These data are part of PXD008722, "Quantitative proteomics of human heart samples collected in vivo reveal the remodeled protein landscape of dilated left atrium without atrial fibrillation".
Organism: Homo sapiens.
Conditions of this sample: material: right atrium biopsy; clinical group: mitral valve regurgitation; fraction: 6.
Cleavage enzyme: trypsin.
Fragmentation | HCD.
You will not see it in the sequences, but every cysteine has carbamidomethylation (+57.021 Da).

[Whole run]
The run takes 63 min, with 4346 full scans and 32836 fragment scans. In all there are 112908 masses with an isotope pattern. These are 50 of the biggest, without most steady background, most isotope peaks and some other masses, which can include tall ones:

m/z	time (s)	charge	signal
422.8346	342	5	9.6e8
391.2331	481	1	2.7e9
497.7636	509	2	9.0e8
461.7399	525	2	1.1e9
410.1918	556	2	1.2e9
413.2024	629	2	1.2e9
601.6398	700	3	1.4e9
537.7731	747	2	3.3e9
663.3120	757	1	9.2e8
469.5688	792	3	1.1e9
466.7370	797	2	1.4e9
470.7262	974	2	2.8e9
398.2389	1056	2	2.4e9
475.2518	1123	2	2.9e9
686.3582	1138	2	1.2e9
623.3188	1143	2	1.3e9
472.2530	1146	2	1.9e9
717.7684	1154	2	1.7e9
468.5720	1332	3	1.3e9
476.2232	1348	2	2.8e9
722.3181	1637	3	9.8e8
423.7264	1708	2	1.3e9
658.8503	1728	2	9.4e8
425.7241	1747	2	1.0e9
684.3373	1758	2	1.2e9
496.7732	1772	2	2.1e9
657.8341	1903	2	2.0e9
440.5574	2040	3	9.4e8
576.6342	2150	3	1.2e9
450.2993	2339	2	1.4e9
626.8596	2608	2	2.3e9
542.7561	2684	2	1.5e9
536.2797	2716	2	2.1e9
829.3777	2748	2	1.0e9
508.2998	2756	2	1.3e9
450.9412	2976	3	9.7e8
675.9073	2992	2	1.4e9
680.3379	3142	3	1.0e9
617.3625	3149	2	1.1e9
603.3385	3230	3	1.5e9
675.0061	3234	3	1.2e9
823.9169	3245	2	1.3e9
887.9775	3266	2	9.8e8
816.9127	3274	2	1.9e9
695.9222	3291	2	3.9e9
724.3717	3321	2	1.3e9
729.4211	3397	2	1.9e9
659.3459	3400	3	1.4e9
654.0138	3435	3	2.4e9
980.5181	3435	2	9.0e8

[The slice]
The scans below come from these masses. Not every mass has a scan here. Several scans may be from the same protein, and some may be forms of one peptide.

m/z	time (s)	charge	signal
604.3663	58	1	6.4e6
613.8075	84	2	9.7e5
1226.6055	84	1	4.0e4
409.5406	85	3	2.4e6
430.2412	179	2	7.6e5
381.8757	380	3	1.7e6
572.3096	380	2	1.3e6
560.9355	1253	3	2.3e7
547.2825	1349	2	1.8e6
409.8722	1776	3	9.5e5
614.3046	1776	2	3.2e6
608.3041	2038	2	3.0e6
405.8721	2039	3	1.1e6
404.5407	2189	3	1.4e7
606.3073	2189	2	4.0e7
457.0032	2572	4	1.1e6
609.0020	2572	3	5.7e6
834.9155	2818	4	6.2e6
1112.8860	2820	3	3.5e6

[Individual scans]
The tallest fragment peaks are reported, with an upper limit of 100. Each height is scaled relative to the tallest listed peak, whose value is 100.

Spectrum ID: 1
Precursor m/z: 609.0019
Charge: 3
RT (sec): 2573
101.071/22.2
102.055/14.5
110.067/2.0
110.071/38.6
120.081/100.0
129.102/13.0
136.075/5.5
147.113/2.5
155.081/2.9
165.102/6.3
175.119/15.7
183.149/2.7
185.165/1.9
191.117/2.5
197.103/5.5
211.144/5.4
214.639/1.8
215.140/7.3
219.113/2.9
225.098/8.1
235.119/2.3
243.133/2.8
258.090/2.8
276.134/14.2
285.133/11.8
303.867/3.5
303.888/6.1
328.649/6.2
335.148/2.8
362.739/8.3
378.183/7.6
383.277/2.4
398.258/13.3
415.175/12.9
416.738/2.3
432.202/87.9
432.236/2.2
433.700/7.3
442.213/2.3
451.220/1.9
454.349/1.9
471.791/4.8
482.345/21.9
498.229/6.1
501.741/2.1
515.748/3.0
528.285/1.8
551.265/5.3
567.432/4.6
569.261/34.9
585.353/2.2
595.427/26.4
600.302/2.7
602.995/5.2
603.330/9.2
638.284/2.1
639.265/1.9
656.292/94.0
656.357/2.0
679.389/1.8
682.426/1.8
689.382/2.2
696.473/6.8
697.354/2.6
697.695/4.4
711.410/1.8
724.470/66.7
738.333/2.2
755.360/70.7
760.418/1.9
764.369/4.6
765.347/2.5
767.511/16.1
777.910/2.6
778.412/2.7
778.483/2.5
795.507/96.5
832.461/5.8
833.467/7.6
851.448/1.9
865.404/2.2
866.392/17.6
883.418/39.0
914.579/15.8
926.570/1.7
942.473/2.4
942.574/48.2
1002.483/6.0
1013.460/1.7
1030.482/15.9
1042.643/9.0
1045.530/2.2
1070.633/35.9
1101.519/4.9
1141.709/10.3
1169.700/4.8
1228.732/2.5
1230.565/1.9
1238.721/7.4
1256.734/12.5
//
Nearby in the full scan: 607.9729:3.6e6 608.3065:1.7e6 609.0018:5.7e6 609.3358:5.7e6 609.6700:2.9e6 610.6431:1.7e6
Fragment ions:
ion	m/z
y1 +R	175.119
y2 +C	335.148
y3 +P	432.202
y4 +H	569.261
y4++	285.133
y5 +S	656.292
y5++	328.649
y6 +V	755.360
y6++	378.183
y7 +Q	883.418
y7++	442.213
y8 +F	1030.482
y8++	515.748
y9 +A	1101.519
y9++	551.265
y10 +E	1230.565
y13++ +LVL	778.412
b3 +RLL	383.277
b4 +V	482.345
b5 +L	595.427
b6 +E	724.470
b6++	362.739
b7 +A	795.507
b7++	398.258
b8 +F	942.574
b8++	471.791
b9 +Q	1070.633
b10 +V	1169.700
b10++	585.353
b11 +S	1256.734
y3-NH3	415.175
y5-H2O	638.284
y5-NH3	639.265
y6-NH3	738.333
y7-H2O	865.404
y7-NH3	866.392
y7-NH3++	433.700
y8-NH3	1013.460
b7-NH3	778.483
b11-H2O	1238.721
a4	454.349
a5	567.432
a6	696.473
a7	767.511
a8	914.579
a9	1042.643
a10	1141.709
a11	1228.732
parent-H2O+++	602.995
parent-NH3+++	603.330
AF-CO internal	191.117
SH-CO internal	197.103
LE-CO internal	215.140
AF internal	219.113
SH internal	225.098
HP internal	235.119
LE internal	243.133
PC internal	258.090
FQ internal	276.134
Imm-Q	101.071
Imm-E	102.055
Imm-H	110.071
Imm-F	120.081
Peptide call: RLLVLEAFQVSHPCR
Confidence in the match: 99%

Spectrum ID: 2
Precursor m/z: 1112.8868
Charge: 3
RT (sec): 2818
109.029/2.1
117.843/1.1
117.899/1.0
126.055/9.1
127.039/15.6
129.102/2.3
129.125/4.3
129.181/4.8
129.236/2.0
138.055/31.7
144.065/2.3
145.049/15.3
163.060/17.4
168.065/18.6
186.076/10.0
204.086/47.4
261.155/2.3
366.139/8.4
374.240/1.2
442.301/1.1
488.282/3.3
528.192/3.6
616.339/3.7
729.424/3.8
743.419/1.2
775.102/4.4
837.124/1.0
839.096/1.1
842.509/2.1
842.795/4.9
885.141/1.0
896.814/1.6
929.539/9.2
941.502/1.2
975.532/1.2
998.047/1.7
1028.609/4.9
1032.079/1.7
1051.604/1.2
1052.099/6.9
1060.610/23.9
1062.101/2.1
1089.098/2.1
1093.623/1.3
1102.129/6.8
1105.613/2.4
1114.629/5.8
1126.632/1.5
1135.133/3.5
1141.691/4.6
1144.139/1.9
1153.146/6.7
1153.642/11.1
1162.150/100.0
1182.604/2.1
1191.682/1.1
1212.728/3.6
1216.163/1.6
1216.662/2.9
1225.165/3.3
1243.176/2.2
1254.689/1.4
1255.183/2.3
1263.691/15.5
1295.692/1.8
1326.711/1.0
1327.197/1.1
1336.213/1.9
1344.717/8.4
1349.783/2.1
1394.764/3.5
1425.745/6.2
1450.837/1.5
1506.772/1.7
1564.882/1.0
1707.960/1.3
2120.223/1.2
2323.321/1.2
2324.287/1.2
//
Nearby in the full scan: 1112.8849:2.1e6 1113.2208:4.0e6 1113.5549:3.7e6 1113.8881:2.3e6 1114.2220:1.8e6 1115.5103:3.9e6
Fragment ions:
ion	m/z
y2 +NK	261.155
y3 +L	374.240
y4 +N	488.282
y5 +Q	616.339
y6 +L	729.424
y7 +L	842.509
y8 +S	929.539
y9 +V	1028.609
y10 +L	1141.691
y11 +A	1212.728
y12 +H	1349.783
y13 +T	1450.837
y14 +N	1564.882
b4	442.301
b11	1191.682
y1-H2O	129.102
HexNAc fragment	138.055
HexNAc fragment	144.065
HexNAc-2H2O	168.065
HexNAc-H2O	186.076
HexNAc	204.086
HexHexNAc	366.139
Hex2HexNAc	528.192
Y1+++	775.102
Y2+++	842.795
Y3+++	896.814
Y0++	1060.610
Y1++	1162.150
Y2++	1263.691
Y3++	1344.717
Y4++	1425.745
Y5++	1506.772
Y0	2120.223
Peptide call: ISKIN[+1216.4229]NTHALVSLLQNLNK
Confidence in the match: 90%

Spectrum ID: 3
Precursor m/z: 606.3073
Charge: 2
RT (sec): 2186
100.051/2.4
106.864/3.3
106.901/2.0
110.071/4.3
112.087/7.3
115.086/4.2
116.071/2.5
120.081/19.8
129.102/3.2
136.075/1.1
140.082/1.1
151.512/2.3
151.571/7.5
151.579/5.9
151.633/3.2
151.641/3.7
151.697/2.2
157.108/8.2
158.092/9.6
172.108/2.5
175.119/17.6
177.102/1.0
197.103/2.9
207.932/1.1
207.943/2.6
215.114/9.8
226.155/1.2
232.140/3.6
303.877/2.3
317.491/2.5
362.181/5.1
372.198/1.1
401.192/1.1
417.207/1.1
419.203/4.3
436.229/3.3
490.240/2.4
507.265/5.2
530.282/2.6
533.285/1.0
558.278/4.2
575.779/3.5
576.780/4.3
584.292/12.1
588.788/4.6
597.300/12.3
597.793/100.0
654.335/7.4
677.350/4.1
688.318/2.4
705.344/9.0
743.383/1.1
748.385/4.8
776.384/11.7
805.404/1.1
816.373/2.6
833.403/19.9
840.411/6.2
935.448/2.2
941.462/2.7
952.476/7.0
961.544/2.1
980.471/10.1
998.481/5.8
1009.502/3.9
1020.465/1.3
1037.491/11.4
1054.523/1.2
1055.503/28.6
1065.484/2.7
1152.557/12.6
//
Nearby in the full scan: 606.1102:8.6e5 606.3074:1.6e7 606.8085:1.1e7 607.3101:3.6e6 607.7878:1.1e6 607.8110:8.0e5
Fragment ions:
ion	m/z
y1 +R	175.119
y2 +G	232.140
y4 +GF	436.229
y5 +A	507.265
y6 +F	654.335
y7 +W	840.411
y8 +T	941.462
y9 +G	998.481
y10 +G	1055.503
b4	372.198
b5 +W	558.278
b6 +F	705.344
b7 +A	776.384
b8 +G	833.403
b8++	417.207
b9 +F	980.471
b10 +G	1037.491
y1-H2O	157.108
y1-NH3	158.092
y2-NH3	215.114
y3-NH3	362.181
y4-NH3	419.203
y5-NH3	490.240
b2-NH3	197.103
b6-NH3	688.318
b8-NH3	816.373
b10-NH3	1020.465
a5	530.282
a6	677.350
a7	748.385
a8	805.404
a9	952.476
a10	1009.502
parent-H2O++	597.300
parent-NH3++	597.793
Imm-R-NH3	112.087
Imm-F	120.081
Peptide call: RGGTWFAGFGR
Confidence in the match: 99%

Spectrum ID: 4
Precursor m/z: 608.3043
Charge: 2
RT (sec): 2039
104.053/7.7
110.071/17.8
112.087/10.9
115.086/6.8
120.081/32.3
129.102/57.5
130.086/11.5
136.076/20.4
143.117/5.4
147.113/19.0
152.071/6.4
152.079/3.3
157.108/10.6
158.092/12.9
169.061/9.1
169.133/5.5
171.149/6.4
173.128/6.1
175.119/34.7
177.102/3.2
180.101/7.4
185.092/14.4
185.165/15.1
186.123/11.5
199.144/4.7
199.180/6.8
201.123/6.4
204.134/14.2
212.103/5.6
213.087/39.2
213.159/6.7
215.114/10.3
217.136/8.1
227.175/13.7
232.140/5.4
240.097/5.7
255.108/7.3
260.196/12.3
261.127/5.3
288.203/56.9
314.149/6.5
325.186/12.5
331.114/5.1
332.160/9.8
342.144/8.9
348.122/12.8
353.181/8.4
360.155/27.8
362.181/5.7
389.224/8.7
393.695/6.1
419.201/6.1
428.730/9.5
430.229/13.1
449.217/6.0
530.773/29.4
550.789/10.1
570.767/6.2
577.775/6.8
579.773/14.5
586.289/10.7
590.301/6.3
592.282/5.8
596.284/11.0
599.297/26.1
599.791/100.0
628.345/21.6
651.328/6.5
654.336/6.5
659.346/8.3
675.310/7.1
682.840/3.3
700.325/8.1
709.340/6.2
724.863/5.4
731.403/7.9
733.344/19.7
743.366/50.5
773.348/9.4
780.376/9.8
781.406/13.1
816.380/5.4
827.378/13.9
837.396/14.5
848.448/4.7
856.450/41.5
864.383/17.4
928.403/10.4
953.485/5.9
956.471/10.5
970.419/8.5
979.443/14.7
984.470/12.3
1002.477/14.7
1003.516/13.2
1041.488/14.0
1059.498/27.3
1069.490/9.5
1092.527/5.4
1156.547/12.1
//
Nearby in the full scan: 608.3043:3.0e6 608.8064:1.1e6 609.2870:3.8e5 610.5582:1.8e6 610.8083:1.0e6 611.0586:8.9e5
Against scan 3, this peptide measures about 3.99 Da heavier. Shared peaks include that scan's y1, y2 and y6. Moved by the same mass, divided by the ion's charge: that scan's b6 to 709.340, b7 to 780.376, b8 to 837.396, b8++ to 419.201, b9 to 984.470.
Fragment ions:
ion	m/z
y1 +R	175.119
y2 +G	232.140
y6	654.336
y9 +GTW[+3.9949]	1002.477
y10 +G	1059.498
b6	709.340
b7 +A	780.376
b8 +G	837.396
b8++	419.201
b9 +F	984.470
b10 +G	1041.488
y1-H2O	157.108
y1-NH3	158.092
y2-NH3	215.114
y3-NH3	362.181
y7-NH3	827.378
a9	956.471
parent-H2O++	599.297
parent-NH3++	599.791
Imm-R-NH3	112.087
Imm-F	120.081
Peptide call: RGGTW[+3.9949]FAGFGR
Confidence in the match: 85%

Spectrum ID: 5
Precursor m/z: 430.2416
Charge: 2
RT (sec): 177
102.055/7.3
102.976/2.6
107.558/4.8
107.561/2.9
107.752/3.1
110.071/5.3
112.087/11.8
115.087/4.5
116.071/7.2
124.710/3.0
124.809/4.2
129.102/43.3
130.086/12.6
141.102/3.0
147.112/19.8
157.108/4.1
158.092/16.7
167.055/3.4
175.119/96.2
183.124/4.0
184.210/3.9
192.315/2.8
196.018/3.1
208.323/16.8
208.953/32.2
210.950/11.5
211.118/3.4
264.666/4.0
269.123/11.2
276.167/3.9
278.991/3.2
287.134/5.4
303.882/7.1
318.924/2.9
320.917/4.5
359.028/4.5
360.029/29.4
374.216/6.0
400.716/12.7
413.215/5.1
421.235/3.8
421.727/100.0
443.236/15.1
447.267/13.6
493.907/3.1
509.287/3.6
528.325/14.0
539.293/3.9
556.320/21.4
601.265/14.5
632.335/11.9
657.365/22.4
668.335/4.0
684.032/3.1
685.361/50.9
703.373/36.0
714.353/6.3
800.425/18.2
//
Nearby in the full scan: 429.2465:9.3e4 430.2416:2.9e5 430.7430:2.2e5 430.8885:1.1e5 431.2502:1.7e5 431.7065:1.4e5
Fragment ions:
ion	m/z
y1 +R	175.119
y5	632.335
y6 +A	703.373
b4	443.236
b5 +I	556.320
b6 +E	685.361
y1-H2O	157.108
y1-NH3	158.092
y2-NH3	287.134
b2-NH3	211.118
b5-NH3	539.293
b6-NH3	668.335
a5	528.325
a6	657.365
parent-H2O++	421.235
parent-NH3++	421.727
Imm-E	102.055
Imm-R-NH3	112.087
Peptide call: RAQSIER
Confidence in the match: 90%

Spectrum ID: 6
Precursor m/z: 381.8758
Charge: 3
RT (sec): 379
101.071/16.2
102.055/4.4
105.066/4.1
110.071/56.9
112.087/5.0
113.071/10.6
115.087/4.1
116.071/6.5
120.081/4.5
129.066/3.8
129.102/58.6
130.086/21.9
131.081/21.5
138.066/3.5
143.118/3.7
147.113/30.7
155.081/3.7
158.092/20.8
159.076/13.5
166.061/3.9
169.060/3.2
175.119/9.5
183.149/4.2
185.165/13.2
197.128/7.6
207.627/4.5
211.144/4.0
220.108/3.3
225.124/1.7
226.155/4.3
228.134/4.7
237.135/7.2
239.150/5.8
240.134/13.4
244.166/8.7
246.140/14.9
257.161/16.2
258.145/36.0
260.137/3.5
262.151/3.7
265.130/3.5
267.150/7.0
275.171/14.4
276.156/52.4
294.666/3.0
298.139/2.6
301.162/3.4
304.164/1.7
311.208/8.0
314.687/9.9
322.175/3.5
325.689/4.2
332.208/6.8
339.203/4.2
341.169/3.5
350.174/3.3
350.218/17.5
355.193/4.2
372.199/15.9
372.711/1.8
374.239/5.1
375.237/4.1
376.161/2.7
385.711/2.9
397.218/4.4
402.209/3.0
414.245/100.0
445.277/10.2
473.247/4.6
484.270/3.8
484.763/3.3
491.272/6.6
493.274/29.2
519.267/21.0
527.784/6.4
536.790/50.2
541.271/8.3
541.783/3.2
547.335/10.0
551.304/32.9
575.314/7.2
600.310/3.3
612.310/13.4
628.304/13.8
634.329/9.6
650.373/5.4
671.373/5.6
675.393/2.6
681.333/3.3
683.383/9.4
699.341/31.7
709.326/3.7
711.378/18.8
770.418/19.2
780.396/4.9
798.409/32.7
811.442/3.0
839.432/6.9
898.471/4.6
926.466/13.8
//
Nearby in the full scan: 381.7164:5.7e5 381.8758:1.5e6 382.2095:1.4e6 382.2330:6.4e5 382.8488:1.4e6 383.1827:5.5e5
Fragment ions:
ion	m/z
y1 +K	147.113
y2 +Q	275.171
y3 +V	374.239
y4 +A	445.277
y6 +PE	671.373
y9++ +GRT	493.274
y10++ +S	536.790
b2 +AS	159.076
b4 +GR	372.199
b5 +T	473.247
b7 +PE	699.341
b7++	350.174
y1-H2O	129.102
y1-NH3	130.086
y2-H2O	257.161
y2-NH3	258.145
y9-H2O++	484.270
y9-NH3++	484.763
y10-H2O++	527.784
b7-H2O	681.333
b7-H2O++	341.169
a2	131.081
PEA internal	298.139
SGR internal	301.162
SGRT internal	402.209
Imm-Q	101.071
Imm-E	102.055
Imm-R-NH3	112.087
Peptide call: ASGRTPEAVQK
Confidence in the match: 99%
Probably co-isolated: IVHPAAR/2 at m/z 382.23, with y1 175.119, b3 350.218, y4 414.245, y5 551.304, y6 650.373

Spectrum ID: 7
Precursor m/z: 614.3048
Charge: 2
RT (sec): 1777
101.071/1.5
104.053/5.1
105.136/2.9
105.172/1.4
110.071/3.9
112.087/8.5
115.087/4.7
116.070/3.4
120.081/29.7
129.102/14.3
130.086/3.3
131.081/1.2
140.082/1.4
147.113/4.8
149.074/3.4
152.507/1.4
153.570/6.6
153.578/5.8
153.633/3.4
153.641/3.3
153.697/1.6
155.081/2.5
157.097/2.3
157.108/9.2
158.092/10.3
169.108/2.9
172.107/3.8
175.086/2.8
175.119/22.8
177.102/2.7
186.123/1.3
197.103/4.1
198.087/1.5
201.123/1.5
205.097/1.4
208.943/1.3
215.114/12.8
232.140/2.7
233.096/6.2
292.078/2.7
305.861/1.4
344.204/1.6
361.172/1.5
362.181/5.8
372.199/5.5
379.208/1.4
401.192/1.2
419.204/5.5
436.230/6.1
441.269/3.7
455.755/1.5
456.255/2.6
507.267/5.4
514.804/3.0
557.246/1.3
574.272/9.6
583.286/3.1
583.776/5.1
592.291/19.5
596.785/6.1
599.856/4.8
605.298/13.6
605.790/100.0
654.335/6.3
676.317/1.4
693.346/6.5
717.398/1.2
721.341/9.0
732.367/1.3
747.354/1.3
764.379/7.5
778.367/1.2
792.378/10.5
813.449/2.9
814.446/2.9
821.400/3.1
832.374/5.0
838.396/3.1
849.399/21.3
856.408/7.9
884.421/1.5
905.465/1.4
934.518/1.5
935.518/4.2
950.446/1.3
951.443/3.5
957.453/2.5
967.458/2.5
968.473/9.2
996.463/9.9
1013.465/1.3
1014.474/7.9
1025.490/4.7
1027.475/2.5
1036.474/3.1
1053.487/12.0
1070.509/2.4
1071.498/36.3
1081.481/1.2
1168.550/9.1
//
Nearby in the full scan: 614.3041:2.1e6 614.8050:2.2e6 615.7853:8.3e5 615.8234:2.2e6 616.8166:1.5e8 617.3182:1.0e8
Relative to scan 3, the neutral mass is about 15.99 Da heavier. Shared peaks include that scan's b4, y1, y2, y4, y5 and y6. Shifted by that mass: that scan's b5 to 574.272, b6 to 721.341, b7 to 792.378, b8 to 849.399, b9 to 996.463.
Fragment ions:
ion	m/z
y1 +R	175.119
y2 +G	232.140
y3 +F	379.208
y4 +G	436.230
y5 +A	507.267
y6 +F	654.335
y7 +W[+15.9949]	856.408
y8 +T	957.453
y9 +G	1014.474
y10 +G	1071.498
b4	372.199
b5 +W[+15.9949]	574.272
b6 +F	721.341
b6++	361.172
b7 +A	792.378
b8 +G	849.399
b9 +F	996.463
b10 +G	1053.487
y1-H2O	157.108
y1-NH3	158.092
y2-NH3	215.114
y3-NH3	362.181
y4-NH3	419.204
b2-NH3	197.103
b5-NH3	557.246
b8-NH3	832.374
a4	344.204
a6	693.346
a7	764.379
a8	821.400
a9	968.473
a10	1025.490
parent-H2O++	605.298
parent-NH3++	605.790
GF-CO internal	177.102
GF internal	205.097
Imm-R-NH3	112.087
Imm-F	120.081
Peptide call: RGGTW[+15.9949]FAGFGR
Confidence in the match: 90%

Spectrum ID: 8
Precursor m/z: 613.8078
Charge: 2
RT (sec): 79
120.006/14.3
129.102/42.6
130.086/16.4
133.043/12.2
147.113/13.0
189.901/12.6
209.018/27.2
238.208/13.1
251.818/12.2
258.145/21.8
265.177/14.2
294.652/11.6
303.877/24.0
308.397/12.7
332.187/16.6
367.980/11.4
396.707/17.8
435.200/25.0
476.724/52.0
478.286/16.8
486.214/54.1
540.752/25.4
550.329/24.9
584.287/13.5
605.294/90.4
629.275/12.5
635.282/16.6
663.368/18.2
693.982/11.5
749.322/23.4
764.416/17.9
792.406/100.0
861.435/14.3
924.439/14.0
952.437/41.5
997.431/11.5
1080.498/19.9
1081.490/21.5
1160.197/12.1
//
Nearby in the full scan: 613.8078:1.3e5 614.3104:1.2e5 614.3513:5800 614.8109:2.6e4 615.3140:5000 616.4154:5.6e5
Fragment ions:
ion	m/z
y1 +K	147.113
y3 +CQ	435.200
y5 +AE	635.282
y6 +N	749.322
b4	478.286
b6 +NA	663.368
b6++	332.187
b7 +E	792.406
b7++	396.707
b8 +C	952.437
b8++	476.724
b9 +Q	1080.498
b9++	540.752
y1-H2O	129.102
y1-NH3	130.086
y2-NH3	258.145
a7	764.416
a8	924.439
parent-NH3++	605.294
Imm-C(cam)	133.043
Peptide call: RALHNAECQK
Confidence in the match: 99%

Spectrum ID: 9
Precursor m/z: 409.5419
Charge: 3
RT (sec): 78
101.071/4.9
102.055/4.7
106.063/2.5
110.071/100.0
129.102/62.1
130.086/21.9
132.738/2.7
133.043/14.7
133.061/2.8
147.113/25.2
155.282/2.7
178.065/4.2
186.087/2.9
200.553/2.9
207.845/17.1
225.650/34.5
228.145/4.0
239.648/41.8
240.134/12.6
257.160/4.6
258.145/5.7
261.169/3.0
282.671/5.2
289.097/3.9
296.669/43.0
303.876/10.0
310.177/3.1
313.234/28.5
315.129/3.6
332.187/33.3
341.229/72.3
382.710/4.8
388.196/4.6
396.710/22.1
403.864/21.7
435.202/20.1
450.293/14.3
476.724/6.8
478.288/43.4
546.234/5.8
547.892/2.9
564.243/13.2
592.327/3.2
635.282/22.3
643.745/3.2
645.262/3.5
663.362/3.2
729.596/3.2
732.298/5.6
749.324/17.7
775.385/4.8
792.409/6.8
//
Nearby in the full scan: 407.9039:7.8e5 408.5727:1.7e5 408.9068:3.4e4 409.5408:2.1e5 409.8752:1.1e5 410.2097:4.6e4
Same neutral mass as scan 8, at another charge and at about the same time. The peaks in common include that scan's b6++, b7, b7++, b8++, y1, y3, y5 and y6.
Fragment ions:
ion	m/z
y1 +K	147.113
y3 +CQ	435.202
y4 +E	564.243
y5 +A	635.282
y6 +N	749.324
b2 +RA	228.145
b3 +L	341.229
b4 +H	478.288
b4++	239.648
b5 +N	592.327
b5++	296.669
b6 +A	663.362
b6++	332.187
b7 +E	792.409
b7++	396.710
b8++ +C	476.724
y1-H2O	129.102
y1-NH3	130.086
y2-H2O	257.160
y2-NH3	258.145
y4-H2O	546.234
y6-NH3	732.298
b2-NH3++	106.063
b7-NH3	775.385
b7-NH3++	388.196
a3	313.234
a4	450.293
parent-NH3+++	403.864
NA internal	186.087
CQ internal	289.097
NAE internal	315.129
Imm-Q	101.071
Imm-E	102.055
Imm-H	110.071
Imm-C(cam)	133.043
Peptide call: RALHNAECQK
Confidence in the match: 99%

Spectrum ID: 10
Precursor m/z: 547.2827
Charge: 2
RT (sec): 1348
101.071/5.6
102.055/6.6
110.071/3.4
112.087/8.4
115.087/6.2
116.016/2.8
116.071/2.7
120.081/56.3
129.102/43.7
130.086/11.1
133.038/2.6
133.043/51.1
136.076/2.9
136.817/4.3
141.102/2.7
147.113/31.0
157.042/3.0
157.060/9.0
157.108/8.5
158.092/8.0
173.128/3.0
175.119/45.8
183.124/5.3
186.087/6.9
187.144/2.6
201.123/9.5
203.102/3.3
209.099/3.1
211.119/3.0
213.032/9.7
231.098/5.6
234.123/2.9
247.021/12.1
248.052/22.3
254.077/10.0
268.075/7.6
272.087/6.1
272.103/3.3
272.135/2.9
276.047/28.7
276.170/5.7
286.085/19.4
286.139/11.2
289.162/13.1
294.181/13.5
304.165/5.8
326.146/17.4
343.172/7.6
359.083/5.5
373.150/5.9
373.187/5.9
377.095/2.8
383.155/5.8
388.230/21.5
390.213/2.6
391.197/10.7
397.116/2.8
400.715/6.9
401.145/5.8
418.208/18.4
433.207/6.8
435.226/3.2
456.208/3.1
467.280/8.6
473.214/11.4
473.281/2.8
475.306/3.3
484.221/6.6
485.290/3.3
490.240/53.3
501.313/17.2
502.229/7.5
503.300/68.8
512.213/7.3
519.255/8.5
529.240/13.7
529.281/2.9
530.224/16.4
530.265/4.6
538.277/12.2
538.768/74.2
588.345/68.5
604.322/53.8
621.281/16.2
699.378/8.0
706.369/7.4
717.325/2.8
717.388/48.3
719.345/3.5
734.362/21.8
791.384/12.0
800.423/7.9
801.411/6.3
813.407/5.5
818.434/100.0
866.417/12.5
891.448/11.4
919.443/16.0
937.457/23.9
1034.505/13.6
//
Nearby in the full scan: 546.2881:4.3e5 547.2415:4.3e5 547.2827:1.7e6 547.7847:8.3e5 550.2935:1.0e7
Fragment ions:
ion	m/z
y1 +R	175.119
y4 +IGQ	473.281
y5 +M	604.322
y6 +D	719.345
y7 +F	866.417
y8 +A	937.457
b4	490.240
b5 +M	621.281
b6 +I	734.362
b7 +G	791.384
b8 +Q	919.443
y1-H2O	157.108
y1-NH3	158.092
y3-NH3	343.172
b2-NH3	211.119
b4-NH3	473.214
a6	706.369
a8	891.448
parent-H2O++	538.277
parent-NH3++	538.768
Imm-Q	101.071
Imm-R-NH3	112.087
Imm-F	120.081
Peptide call: RAFDMIGQR
Confidence in the match: 99%

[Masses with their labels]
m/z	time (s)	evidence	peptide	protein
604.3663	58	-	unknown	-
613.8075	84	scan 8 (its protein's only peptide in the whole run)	RALHNAECQK	PTN (rests on one peptide)
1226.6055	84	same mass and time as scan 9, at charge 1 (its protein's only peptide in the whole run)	RALHNAECQK	PTN (rests on one peptide)
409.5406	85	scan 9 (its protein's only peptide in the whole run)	RALHNAECQK	PTN (rests on one peptide)
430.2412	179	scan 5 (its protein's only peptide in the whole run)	RAQSIER	EI24 (rests on one peptide)
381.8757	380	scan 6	ASGRTPEAVQK	FASN
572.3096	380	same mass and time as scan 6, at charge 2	ASGRTPEAVQK	FASN
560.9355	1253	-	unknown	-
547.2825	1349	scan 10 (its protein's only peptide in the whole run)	RAFDMIGQR	GIPC3 (rests on one peptide)
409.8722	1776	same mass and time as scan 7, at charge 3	RGGTW[+15.9949]FAGFGR	NDUFV1
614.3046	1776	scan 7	RGGTW[+15.9949]FAGFGR	NDUFV1
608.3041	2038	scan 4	RGGTW[+3.9949]FAGFGR	NDUFV1
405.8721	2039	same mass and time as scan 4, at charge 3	RGGTW[+3.9949]FAGFGR	NDUFV1
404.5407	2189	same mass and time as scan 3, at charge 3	RGGTWFAGFGR	NDUFV1
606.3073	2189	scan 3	RGGTWFAGFGR	NDUFV1
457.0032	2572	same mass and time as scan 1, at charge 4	RLLVLEAFQVSHPCR	GSTZ1
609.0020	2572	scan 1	RLLVLEAFQVSHPCR	GSTZ1
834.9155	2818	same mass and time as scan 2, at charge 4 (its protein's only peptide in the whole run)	ISKIN[+1216.4229]NTHALVSLLQNLNK	CDH13 (rests on one peptide)
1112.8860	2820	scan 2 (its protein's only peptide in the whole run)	ISKIN[+1216.4229]NTHALVSLLQNLNK	CDH13 (rests on one peptide)